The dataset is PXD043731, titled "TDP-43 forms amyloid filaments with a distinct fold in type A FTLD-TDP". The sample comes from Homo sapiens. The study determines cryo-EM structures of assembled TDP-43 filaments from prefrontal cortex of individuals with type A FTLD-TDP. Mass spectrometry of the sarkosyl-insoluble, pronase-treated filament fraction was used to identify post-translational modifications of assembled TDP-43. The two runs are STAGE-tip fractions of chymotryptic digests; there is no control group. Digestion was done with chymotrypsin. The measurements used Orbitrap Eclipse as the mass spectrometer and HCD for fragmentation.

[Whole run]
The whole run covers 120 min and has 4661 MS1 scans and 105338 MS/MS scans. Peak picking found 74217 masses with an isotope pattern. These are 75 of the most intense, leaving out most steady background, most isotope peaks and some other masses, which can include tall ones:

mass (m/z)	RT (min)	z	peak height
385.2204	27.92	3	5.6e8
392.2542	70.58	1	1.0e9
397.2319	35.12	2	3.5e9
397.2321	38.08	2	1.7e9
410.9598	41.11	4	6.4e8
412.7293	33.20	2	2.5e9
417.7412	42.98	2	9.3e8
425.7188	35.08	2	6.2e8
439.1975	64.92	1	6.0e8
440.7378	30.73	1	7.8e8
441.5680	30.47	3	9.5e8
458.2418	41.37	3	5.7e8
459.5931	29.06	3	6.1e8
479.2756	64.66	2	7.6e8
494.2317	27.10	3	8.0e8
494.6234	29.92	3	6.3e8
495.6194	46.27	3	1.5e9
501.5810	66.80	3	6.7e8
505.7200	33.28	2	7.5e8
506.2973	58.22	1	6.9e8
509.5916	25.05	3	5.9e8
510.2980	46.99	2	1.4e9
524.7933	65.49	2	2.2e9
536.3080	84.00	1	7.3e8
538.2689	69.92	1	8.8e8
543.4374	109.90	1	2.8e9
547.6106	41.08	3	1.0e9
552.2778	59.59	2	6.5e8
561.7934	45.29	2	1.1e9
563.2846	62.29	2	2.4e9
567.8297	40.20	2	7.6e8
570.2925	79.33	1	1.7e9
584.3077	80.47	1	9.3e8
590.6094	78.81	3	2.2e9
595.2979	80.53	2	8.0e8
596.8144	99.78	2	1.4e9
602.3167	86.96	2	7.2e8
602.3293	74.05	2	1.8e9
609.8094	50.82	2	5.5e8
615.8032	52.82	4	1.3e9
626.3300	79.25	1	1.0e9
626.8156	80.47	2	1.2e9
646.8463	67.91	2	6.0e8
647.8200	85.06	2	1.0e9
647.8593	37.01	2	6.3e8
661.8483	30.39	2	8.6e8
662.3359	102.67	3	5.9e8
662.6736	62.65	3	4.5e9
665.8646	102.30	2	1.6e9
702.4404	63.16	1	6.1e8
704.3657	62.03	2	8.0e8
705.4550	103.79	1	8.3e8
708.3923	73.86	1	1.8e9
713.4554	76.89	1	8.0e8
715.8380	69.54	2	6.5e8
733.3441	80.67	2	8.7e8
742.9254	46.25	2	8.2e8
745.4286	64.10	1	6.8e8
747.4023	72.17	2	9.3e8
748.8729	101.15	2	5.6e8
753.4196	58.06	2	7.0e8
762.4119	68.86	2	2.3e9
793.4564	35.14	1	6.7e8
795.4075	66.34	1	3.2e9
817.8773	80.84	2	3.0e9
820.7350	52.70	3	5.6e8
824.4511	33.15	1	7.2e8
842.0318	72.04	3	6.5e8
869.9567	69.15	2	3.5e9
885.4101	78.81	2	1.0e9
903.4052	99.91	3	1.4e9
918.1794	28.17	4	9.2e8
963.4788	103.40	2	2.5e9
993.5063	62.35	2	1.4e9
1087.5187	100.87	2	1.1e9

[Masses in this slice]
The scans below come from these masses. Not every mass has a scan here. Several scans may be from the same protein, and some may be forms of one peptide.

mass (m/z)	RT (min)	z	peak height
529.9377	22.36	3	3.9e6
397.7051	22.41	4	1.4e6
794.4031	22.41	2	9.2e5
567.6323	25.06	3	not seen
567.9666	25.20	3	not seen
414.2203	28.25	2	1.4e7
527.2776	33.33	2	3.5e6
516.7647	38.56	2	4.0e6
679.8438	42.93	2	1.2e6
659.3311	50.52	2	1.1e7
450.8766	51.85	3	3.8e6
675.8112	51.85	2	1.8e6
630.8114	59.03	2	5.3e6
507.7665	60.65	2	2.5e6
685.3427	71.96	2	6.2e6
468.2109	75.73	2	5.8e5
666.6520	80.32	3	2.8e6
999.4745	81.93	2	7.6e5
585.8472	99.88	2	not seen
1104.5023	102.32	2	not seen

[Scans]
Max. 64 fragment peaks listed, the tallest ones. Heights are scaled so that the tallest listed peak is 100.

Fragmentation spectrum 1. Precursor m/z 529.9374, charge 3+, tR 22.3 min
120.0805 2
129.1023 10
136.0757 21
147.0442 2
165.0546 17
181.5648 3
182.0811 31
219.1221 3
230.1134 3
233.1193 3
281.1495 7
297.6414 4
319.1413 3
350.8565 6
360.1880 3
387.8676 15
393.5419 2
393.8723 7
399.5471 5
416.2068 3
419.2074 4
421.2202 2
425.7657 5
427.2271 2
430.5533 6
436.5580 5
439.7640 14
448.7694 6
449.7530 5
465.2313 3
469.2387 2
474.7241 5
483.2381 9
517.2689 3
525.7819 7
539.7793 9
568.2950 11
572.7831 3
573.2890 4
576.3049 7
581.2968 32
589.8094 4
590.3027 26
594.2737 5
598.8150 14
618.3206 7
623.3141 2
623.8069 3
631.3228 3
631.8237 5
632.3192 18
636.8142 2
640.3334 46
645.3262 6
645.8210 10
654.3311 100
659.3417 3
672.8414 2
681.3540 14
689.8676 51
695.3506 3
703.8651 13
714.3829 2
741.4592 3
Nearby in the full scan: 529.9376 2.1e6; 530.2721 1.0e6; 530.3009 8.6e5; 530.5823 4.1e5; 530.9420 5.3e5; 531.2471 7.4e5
Suggested sequence: RGNHESRQITQVY
Conf.: high, 99%
Peaks accounted for:
m/z 182.0811: y(1)
m/z 281.1495: y(2)
m/z 465.2313: b(4)
m/z 233.1193: b(4)^2
m/z 594.2737: b(5)
m/z 297.6414: b(5)^2
m/z 419.2074: b(7)^2
m/z 483.2381: b(8)^2
m/z 539.7793: b(9)^2
m/z 590.3027: b(10)^2
m/z 654.3311: b(11)^2
m/z 703.8651: b(12)^2
m/z 474.7241: b(8)-NH3^2
m/z 581.2968: b(10)-H2O^2
m/z 645.3262: b(11)-H2O^2
m/z 645.8210: b(11)-NH3^2
m/z 695.3506: b(12)-NH3^2
m/z 230.1134: int. TQ
m/z 136.0757: Imm-Y

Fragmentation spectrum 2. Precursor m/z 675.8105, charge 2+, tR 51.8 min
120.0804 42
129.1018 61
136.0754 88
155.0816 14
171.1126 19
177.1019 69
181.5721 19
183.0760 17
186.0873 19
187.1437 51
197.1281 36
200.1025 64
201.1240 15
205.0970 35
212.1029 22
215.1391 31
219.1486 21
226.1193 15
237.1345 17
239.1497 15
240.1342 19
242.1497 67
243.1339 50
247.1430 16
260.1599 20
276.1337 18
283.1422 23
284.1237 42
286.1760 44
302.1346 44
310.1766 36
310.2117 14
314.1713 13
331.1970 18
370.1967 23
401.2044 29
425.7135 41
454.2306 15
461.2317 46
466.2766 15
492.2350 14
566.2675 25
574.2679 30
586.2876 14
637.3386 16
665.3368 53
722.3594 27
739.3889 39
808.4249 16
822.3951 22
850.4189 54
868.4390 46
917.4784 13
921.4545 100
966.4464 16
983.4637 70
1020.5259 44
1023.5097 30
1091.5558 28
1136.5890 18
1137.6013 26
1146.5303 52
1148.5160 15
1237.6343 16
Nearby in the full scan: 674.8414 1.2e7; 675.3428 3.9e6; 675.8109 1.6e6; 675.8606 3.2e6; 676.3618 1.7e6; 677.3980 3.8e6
Suggested sequence: GFYDEC(+57.02)LRKY
Conf.: high, 99%
Peaks accounted for:
m/z 310.1766: y(2)
m/z 466.2766: y(3)
m/z 739.3889: y(5)
m/z 370.1967: y(5)^2
m/z 868.4390: y(6)
m/z 983.4637: y(7)
m/z 492.2350: y(7)^2
m/z 1146.5303: y(8)
m/z 205.0970: b(2)
m/z 722.3594: y(5)-NH3
m/z 850.4189: y(6)-H2O
m/z 425.7135: y(6)-H2O^2
m/z 966.4464: y(7)-NH3
m/z 177.1019: a(2)
m/z 120.0804: Imm-F
m/z 136.0754: Imm-Y
Further peaks fit a co-eluting peptide: VHSAGGGVGQAVAQL/2 at m/z 675.86, with b(2) 237.1345, y(2) 260.1599, y(3) 331.1970, b(7) 566.2675, b(8) 665.3368, b(11) 921.4545, b(12) 1020.5259, b(13) 1091.5558

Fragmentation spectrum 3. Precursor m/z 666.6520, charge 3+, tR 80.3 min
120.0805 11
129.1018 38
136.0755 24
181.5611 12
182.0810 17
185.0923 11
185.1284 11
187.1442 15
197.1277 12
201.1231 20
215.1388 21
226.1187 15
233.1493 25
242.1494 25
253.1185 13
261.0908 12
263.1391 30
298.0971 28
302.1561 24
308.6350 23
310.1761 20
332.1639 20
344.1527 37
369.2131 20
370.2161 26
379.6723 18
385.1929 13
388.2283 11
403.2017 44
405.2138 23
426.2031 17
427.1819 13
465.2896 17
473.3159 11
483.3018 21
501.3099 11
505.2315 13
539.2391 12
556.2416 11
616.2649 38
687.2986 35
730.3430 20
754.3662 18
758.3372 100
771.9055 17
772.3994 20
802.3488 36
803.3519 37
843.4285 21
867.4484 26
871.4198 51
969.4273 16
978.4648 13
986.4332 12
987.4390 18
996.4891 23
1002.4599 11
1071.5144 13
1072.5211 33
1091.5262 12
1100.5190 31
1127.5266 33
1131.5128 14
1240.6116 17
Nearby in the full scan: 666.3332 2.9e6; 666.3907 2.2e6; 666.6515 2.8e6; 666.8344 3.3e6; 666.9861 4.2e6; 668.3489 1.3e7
Suggested sequence: RC(+57.02)GNQAAIMELDDTLKY
Conf.: high, 99%
Peaks accounted for:
m/z 182.0810: y(1)
m/z 310.1761: y(2)
m/z 754.3662: y(6)
m/z 867.4484: y(7)
m/z 996.4891: y(8)
m/z 1127.5266: y(9)
m/z 1240.6116: y(10)
m/z 616.2649: b(5)
m/z 308.6350: b(5)^2
m/z 687.2986: b(6)
m/z 344.1527: b(6)^2
m/z 758.3372: b(7)
m/z 379.6723: b(7)^2
m/z 871.4198: b(8)
m/z 1002.4599: b(9)
m/z 1131.5128: b(10)
m/z 730.3430: a(7)
m/z 843.4285: a(8)
m/z 136.0755: Imm-Y

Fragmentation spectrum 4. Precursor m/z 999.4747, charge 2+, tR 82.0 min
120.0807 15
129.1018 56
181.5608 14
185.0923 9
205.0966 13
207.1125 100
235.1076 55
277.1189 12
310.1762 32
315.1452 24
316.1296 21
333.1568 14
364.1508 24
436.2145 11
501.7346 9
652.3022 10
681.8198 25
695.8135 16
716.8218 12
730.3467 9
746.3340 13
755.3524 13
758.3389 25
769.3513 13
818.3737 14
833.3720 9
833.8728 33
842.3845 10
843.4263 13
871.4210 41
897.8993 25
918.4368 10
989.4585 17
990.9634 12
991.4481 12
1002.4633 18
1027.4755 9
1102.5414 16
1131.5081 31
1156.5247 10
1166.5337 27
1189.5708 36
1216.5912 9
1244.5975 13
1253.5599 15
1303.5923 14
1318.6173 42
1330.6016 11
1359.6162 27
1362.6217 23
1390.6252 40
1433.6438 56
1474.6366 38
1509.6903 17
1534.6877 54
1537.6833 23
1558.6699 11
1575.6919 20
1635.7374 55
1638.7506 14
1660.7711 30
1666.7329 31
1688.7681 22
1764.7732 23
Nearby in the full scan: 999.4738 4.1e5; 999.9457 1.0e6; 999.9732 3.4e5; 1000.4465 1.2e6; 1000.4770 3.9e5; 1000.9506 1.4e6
Same neutral mass as scan 3, in a different charge state, but 2 min later. Recurring here: that scan's b(7), b(8), b(9), b(10) and y(2).
Suggested sequence: RC(+57.02)GNQAAIMELDDTLKY
Conf.: high, 99%
Peaks accounted for:
m/z 310.1762: y(2)
m/z 758.3389: b(7)
m/z 871.4210: b(8)
m/z 436.2145: b(8)^2
m/z 1002.4633: b(9)
m/z 501.7346: b(9)^2
m/z 1131.5081: b(10)
m/z 1244.5975: b(11)
m/z 1359.6162: b(12)
m/z 1474.6366: b(13)
m/z 1575.6919: b(14)
m/z 1688.7681: b(15)
m/z 1558.6699: b(14)-NH3
m/z 730.3467: a(7)
m/z 843.4263: a(8)
m/z 1216.5912: a(11)
m/z 1660.7711: a(15)
m/z 990.9634: precursor-NH3^2

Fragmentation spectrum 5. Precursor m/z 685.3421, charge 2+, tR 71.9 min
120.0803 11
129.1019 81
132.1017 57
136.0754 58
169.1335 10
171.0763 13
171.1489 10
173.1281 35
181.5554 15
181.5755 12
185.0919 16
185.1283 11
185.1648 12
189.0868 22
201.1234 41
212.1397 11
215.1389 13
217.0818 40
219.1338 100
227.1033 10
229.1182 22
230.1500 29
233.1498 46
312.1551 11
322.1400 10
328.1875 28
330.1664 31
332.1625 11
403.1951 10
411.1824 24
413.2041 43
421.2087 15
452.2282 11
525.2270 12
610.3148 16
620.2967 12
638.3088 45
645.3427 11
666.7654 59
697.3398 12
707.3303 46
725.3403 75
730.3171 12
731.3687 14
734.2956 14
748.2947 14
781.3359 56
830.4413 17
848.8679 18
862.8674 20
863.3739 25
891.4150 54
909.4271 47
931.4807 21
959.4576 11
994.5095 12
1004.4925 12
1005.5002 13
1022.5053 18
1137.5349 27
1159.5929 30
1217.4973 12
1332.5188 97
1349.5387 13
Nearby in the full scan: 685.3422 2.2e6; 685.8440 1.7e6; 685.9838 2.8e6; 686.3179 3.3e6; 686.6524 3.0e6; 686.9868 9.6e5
Suggested sequence: C(+57.02)LHGGLSPSIDTL
Conf.: high, 99%
Peaks accounted for:
m/z 132.1017: y(1)
m/z 233.1498: y(2)
m/z 645.3427: y(6)
m/z 411.1824: b(3)
m/z 525.2270: b(5)
m/z 638.3088: b(6)
m/z 725.3403: b(7)
m/z 909.4271: b(9)
m/z 1022.5053: b(10)
m/z 1137.5349: b(11)
m/z 215.1389: y(2)-H2O
m/z 330.1664: y(3)-H2O
m/z 620.2967: b(6)-H2O
m/z 707.3303: b(7)-H2O
m/z 891.4150: b(9)-H2O
m/z 1004.4925: b(10)-H2O
m/z 610.3148: a(6)
m/z 994.5095: a(10)
m/z 413.2041: int. PSID
m/z 1005.5002: b(10)-H2O M+1

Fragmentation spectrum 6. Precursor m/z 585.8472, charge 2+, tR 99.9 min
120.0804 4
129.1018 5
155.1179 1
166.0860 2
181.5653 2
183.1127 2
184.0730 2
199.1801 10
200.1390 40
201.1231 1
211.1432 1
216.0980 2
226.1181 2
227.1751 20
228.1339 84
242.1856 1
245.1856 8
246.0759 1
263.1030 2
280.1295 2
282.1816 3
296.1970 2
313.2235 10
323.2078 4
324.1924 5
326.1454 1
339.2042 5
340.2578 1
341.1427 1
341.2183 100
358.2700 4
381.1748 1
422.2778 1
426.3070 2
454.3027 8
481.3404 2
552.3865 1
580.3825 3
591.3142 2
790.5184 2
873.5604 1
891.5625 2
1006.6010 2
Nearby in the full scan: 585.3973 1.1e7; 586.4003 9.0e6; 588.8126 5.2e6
Suggested sequence: KLPQLPITNF
Conf.: fairly high, 90%
Peaks accounted for:
m/z 166.0860: y(1)
m/z 280.1295: y(2)
m/z 381.1748: y(3)
m/z 591.3142: y(5)
m/z 242.1856: b(2)
m/z 580.3825: b(5)
m/z 790.5184: b(7)
m/z 891.5625: b(8)
m/z 263.1030: y(2)-NH3
m/z 282.1816: b(5)-NH3^2
m/z 873.5604: b(8)-H2O
m/z 552.3865: a(5)
m/z 120.0804: Imm-F

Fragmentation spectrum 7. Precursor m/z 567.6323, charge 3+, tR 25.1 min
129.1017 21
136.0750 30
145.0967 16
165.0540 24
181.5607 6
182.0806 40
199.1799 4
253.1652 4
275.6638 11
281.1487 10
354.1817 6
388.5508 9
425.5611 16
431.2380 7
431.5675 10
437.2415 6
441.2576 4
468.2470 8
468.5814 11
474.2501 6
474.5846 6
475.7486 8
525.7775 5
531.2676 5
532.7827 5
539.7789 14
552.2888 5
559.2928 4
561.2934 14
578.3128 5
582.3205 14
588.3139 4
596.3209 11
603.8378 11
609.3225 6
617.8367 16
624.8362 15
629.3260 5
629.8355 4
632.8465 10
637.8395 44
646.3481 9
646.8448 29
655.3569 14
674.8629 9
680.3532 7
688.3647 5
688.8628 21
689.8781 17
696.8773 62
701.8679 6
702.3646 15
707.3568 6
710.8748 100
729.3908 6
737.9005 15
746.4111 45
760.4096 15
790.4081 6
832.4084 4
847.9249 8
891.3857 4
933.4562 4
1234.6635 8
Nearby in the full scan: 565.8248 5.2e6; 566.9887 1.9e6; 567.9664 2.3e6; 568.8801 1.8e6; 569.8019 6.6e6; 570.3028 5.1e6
Compared with scan 1, the neutral mass is about 113.08 Da heavier. The peaks in common include scan 1's y(1) and y(2). Shifted by that mass, divided by the ion's charge: scan 1's b(4) to 578.3128 (b(5) here), b(5) to 707.3568 (b(6) here), b(5)^2 to 354.1817 (b(6)^2 here), b(7)^2 to 475.7486 (b(8)^2 here), b(8)^2 to 539.7789 (b(9)^2 here).
Suggested sequence: LRGNHESRQITQVY
Conf.: low, 60%
Also possible: IRGNHESRQITQVY - very low, 35%
Mass alone cannot separate the I and L versions.
Peaks accounted for, taking the likeliest candidate:
m/z 182.0806: y(1)
m/z 281.1487: y(2)
m/z 441.2576: b(4)
m/z 578.3128: b(5)
m/z 707.3568: b(6)
m/z 354.1817: b(6)^2
m/z 475.7486: b(8)^2
m/z 539.7789: b(9)^2
m/z 596.3209: b(10)^2
m/z 646.8448: b(11)^2
m/z 710.8748: b(12)^2
m/z 760.4096: b(13)^2
m/z 253.1652: b(2)-NH3
m/z 561.2934: b(5)-NH3
m/z 933.4562: b(8)-NH3
m/z 531.2676: b(9)-NH3^2
m/z 637.8395: b(11)-H2O^2
m/z 701.8679: b(12)-H2O^2
m/z 702.3646: b(12)-NH3^2
m/z 136.0750: Imm-Y

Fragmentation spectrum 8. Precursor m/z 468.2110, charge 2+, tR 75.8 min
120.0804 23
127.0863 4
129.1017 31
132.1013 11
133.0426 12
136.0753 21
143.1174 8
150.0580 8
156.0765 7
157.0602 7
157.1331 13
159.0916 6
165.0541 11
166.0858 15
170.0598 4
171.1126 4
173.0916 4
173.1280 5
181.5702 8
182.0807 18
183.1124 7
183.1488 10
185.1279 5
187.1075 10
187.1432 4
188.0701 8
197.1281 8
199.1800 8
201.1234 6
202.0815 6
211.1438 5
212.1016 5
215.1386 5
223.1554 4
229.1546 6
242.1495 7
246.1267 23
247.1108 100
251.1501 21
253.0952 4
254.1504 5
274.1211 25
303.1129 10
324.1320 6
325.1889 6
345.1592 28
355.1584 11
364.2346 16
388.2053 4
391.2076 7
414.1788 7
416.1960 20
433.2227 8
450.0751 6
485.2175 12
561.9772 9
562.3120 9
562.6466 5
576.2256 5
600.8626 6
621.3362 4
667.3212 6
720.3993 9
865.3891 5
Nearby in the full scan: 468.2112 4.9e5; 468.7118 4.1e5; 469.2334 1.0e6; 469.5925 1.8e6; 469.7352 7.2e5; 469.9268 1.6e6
Suggested sequence: C(+57.02)IAAC(+57.02)IPM
Conf.: high, 99%
Peaks accounted for:
m/z 150.0580: y(1)
m/z 247.1108: y(2)
m/z 274.1211: b(2)
m/z 345.1592: b(3)
m/z 416.1960: b(4)
m/z 576.2256: b(5)
m/z 133.0426: a(1)
m/z 246.1267: a(2)
m/z 303.1129: int. AAC(+57.02)

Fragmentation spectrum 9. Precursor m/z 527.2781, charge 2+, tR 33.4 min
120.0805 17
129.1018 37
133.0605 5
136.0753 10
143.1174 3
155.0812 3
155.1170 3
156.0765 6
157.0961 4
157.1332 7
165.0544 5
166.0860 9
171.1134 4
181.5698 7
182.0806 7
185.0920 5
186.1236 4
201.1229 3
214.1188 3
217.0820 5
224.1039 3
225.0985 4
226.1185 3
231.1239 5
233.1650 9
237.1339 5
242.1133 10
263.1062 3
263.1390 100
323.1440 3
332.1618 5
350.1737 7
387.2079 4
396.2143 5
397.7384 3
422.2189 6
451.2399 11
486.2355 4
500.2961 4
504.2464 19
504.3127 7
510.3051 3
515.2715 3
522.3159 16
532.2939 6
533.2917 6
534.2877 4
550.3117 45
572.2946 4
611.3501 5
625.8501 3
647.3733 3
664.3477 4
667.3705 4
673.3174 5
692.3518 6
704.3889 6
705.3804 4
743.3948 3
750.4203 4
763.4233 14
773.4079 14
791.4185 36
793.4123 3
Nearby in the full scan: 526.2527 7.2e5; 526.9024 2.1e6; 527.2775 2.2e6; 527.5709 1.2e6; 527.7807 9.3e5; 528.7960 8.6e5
Suggested sequence: KGQHVPGSPF
Conf.: high, 99%
Peaks accounted for:
m/z 166.0860: y(1)
m/z 263.1390: y(2)
m/z 350.1737: y(3)
m/z 504.2464: y(5)
m/z 186.1236: b(2)
m/z 451.2399: b(4)
m/z 550.3117: b(5)
m/z 647.3733: b(6)
m/z 704.3889: b(7)
m/z 791.4185: b(8)
m/z 396.2143: b(8)^2
m/z 332.1618: y(3)-H2O
m/z 486.2355: y(5)-H2O
m/z 532.2939: b(5)-H2O
m/z 533.2917: b(5)-NH3
m/z 773.4079: b(8)-H2O
m/z 387.2079: b(8)-H2O^2
m/z 522.3159: a(5)
m/z 763.4233: a(8)
m/z 155.0812: int. PG
m/z 157.0961: int. SP-CO
m/z 185.0920: int. SP
m/z 224.1039: int. PGS-H2O
m/z 237.1339: int. HV
m/z 242.1133: int. PGS
m/z 422.2189: int. GQHV
m/z 120.0805: Imm-F

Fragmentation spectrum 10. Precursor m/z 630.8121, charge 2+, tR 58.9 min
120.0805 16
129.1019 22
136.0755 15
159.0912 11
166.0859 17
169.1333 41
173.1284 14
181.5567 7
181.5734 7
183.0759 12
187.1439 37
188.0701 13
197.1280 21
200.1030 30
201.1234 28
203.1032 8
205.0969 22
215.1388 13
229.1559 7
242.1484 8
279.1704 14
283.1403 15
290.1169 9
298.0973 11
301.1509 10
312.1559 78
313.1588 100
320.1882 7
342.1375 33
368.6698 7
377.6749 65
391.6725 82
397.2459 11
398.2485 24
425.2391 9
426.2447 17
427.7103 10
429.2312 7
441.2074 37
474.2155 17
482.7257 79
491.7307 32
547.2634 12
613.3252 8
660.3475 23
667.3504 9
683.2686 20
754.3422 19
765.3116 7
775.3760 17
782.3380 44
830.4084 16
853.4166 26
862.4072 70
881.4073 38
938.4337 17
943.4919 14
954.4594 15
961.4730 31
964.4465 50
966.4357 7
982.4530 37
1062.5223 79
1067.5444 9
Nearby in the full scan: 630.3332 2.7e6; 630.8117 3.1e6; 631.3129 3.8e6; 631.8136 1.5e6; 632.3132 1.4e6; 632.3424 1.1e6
Suggested sequence: C(+57.02)HDRNVVTIF
Conf.: high, 99%
Peaks accounted for:
m/z 166.0859: y(1)
m/z 279.1704: y(2)
m/z 298.0973: b(2)
m/z 683.2686: b(5)
m/z 342.1375: b(5)^2
m/z 782.3380: b(6)
m/z 391.6725: b(6)^2
m/z 881.4073: b(7)
m/z 441.2074: b(7)^2
m/z 982.4530: b(8)
m/z 491.7307: b(8)^2
m/z 765.3116: b(6)-NH3
m/z 964.4465: b(8)-H2O
m/z 482.7257: b(8)-H2O^2
m/z 754.3422: a(6)
m/z 853.4166: a(7)
m/z 954.4594: a(8)
m/z 120.0805: Imm-F

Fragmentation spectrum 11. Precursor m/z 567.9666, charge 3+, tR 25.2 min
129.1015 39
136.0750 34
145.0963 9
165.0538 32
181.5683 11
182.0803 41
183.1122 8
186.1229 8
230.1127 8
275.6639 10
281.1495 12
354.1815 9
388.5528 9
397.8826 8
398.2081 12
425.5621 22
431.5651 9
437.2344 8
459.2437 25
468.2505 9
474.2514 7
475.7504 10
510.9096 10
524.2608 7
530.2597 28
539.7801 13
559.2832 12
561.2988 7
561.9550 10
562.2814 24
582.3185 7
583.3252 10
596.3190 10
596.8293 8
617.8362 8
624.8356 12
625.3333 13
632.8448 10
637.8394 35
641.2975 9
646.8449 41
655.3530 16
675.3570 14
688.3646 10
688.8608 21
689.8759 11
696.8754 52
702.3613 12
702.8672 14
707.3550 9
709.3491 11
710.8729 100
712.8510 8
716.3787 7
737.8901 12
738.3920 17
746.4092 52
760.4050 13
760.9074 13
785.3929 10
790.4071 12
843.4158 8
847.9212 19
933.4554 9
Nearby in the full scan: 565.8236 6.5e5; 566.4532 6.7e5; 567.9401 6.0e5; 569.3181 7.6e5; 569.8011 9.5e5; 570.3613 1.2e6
Suggested sequence: LRGNHESRQITQVY selected as M+1
Conf.: fairly high, 90%
Also possible: IRGNHESRQITQVY selected as M+1 - very low, 5%
Mass alone cannot separate the I and L versions.
Peaks accounted for, taking the likeliest candidate:
m/z 182.0803: y(1)
m/z 281.1495: y(2)
m/z 707.3550: b(6)
m/z 354.1815: b(6)^2
m/z 475.7504: b(8)^2
m/z 539.7801: b(9)^2
m/z 596.3190: b(10)^2
m/z 646.8449: b(11)^2
m/z 710.8729: b(12)^2
m/z 760.4050: b(13)^2
m/z 785.3929: y(13)-H2O^2
m/z 933.4554: b(8)-NH3
m/z 637.8394: b(11)-H2O^2
m/z 702.3613: b(12)-NH3^2
m/z 561.9550: precursor-NH3^3
m/z 136.0750: Imm-Y
m/z 702.8672: b(12)-NH3^2 M+1
m/z 760.9074: b(13)^2 M+1

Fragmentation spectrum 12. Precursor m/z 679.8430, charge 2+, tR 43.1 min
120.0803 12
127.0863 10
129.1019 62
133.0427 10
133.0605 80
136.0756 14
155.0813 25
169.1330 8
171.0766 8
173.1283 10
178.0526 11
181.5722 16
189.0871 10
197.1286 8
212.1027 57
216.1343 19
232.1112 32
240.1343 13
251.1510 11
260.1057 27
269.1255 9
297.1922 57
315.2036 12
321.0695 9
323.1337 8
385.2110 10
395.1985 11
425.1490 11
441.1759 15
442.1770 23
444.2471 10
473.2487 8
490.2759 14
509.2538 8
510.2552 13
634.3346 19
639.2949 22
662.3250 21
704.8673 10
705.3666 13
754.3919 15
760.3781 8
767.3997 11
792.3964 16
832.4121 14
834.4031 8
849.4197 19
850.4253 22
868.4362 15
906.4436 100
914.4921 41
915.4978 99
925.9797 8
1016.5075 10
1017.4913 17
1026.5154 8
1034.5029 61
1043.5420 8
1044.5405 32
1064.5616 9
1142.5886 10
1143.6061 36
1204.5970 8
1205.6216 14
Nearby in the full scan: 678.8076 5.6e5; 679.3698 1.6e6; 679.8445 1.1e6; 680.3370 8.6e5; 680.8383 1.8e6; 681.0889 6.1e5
Suggested sequence: GPGLQGGSAGSPARF
Conf.: high, 99%
Peaks accounted for:
m/z 490.2759: y(4)
m/z 634.3346: y(6)
m/z 705.3666: y(7)
m/z 792.3964: y(8)
m/z 849.4197: y(9)
m/z 906.4436: y(10)
m/z 1034.5029: y(11)
m/z 1204.5970: y(13)
m/z 155.0813: b(2)
m/z 212.1027: b(3)
m/z 473.2487: y(4)-NH3
m/z 127.0863: a(2)
m/z 120.0803: Imm-F

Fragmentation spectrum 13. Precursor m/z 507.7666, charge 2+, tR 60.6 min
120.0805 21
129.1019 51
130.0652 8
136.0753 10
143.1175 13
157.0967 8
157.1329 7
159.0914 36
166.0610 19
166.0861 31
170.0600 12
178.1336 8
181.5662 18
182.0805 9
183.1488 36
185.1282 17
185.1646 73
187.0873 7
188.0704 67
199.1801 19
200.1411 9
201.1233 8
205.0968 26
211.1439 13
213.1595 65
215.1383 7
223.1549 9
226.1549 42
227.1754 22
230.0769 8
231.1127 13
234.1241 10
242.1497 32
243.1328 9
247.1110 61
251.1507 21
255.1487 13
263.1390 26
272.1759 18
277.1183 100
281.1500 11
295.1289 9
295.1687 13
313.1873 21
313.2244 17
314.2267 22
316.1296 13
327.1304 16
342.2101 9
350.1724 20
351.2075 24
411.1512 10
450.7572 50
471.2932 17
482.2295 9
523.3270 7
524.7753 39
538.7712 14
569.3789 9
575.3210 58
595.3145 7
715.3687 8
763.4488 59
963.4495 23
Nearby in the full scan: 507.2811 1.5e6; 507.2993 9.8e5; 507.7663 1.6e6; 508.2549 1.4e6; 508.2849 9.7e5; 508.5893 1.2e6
Suggested sequence: GGDPIPKSPF
Conf.: fairly high, 90%
Peaks accounted for:
m/z 166.0861: y(1)
m/z 263.1390: y(2)
m/z 350.1724: y(3)
m/z 575.3210: y(5)
m/z 230.0769: b(3)
m/z 327.1304: b(4)
m/z 120.0805: Imm-F

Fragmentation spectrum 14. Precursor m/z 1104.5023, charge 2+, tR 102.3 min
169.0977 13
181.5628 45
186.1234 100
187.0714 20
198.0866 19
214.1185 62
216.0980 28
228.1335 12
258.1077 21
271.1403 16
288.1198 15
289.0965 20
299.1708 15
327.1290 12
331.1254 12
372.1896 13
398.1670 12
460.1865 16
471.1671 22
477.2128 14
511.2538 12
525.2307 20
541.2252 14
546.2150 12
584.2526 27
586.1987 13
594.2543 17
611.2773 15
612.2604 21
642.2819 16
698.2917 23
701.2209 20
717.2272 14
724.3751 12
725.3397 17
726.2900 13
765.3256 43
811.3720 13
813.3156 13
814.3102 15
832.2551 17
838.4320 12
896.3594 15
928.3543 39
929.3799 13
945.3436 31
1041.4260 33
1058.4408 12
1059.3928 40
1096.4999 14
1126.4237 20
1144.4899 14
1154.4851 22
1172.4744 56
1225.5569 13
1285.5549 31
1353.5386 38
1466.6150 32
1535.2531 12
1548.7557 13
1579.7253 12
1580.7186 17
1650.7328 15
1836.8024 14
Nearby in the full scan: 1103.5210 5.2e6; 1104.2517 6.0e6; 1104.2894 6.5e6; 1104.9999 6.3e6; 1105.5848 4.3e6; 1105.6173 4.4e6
Suggested sequence: NVGTGEALINLDDMHSDMIY
Conf.: high, 99%
Peaks accounted for:
m/z 541.2252: y(4)
m/z 765.3256: y(6)
m/z 896.3594: y(7)
m/z 1126.4237: y(9)
m/z 1353.5386: y(11)
m/z 1466.6150: y(12)
m/z 1579.7253: y(13)
m/z 1650.7328: y(14)
m/z 1836.8024: y(16)
m/z 214.1185: b(2)
m/z 271.1403: b(3)
m/z 372.1896: b(4)
m/z 1580.7186: b(15)
m/z 611.2773: b(7)-H2O
m/z 612.2604: b(7)-NH3
m/z 724.3751: b(8)-H2O
m/z 725.3397: b(8)-NH3
m/z 838.4320: b(9)-NH3
m/z 186.1234: a(2)
m/z 198.0866: int. GTG-H2O
m/z 216.0980: int. GTG
m/z 258.1077: int. GEA
m/z 288.1198: int. TGE
m/z 471.1671: int. DMHS

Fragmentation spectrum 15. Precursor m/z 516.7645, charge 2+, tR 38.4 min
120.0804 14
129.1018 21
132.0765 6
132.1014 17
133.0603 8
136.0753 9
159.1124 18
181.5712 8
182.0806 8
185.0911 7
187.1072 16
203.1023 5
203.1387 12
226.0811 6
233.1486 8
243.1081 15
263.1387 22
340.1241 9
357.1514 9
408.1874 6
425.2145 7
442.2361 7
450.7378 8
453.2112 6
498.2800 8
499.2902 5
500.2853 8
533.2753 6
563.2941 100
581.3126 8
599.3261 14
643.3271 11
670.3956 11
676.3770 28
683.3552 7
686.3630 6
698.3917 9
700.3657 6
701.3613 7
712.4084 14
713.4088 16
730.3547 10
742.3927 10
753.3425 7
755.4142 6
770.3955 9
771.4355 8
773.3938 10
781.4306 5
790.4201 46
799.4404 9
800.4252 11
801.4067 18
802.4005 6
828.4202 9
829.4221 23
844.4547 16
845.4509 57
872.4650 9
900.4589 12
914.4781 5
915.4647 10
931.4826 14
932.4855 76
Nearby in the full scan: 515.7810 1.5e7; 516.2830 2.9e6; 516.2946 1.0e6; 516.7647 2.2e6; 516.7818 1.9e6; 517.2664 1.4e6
Suggested sequence: GGQNIGRSPF
Conf.: high, 99%
Peaks accounted for:
m/z 263.1387: y(2)
m/z 563.2941: y(5)
m/z 676.3770: y(6)
m/z 790.4201: y(7)
m/z 243.1081: b(3)
m/z 357.1514: b(4)
m/z 683.3552: b(7)
m/z 770.3955: b(8)
m/z 773.3938: y(7)-NH3
m/z 450.7378: y(8)-H2O^2
m/z 226.0811: b(3)-NH3
m/z 340.1241: b(4)-NH3
m/z 453.2112: b(5)-NH3
m/z 742.3927: a(8)
m/z 120.0804: Imm-F

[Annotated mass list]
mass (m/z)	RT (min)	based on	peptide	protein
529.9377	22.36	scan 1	RGNHESRQITQVY	PPP2CA (or a close relative)
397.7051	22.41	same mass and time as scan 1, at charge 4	RGNHESRQITQVY	PPP2CA (or a close relative)
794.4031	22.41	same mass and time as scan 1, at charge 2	RGNHESRQITQVY	PPP2CA (or a close relative)
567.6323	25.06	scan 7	LRGNHESRQITQVY (I or L uncertain)	PPP2CA (or a close relative)
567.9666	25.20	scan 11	LRGNHESRQITQVY selected as M+1	PPP2CA (or a close relative)
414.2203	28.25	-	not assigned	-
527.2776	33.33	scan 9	KGQHVPGSPF	FLNA
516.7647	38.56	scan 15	GGQNIGRSPF	FLNA
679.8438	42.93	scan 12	GPGLQGGSAGSPARF	FLNA
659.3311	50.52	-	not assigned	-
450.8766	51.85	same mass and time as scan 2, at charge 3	GFYDEC(+57.02)LRKY	PPP2CA (or a close relative)
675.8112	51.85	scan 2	GFYDEC(+57.02)LRKY	PPP2CA (or a close relative)
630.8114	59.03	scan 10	C(+57.02)HDRNVVTIF	PPP2CA (or a close relative)
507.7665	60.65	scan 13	GGDPIPKSPF	FLNA (or a close relative)
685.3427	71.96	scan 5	C(+57.02)LHGGLSPSIDTL	PPP2CA (or a close relative)
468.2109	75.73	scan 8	C(+57.02)IAAC(+57.02)IPM	CD47
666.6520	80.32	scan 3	RC(+57.02)GNQAAIMELDDTLKY	PPP2CA (or a close relative)
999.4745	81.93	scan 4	RC(+57.02)GNQAAIMELDDTLKY	PPP2CA (or a close relative)
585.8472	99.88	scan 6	KLPQLPITNF	FLNA
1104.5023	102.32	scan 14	NVGTGEALINLDDMHSDMIY	CORO1C

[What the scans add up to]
- Scans 1, 2, 3, 4, 5, 7, 10 and 11: 6 peptides of Serine/threonine-protein phosphatase 2A catalytic subunit alpha isoform (PPP2CA, P67775). These scans cover residues 114-137, 165-177, 251-260 and 268-284 of its 309 residues. Each could also come from a close relative.
- Scans 6, 9, 12, 13 and 15: 5 peptides of Filamin-A (FLNA, P21333). These scans cover residues 179-188, 557-566, 952-961, 1074-1088 and 2217-2226 of its 2647 residues. 1 of the peptides could also come from a close relative.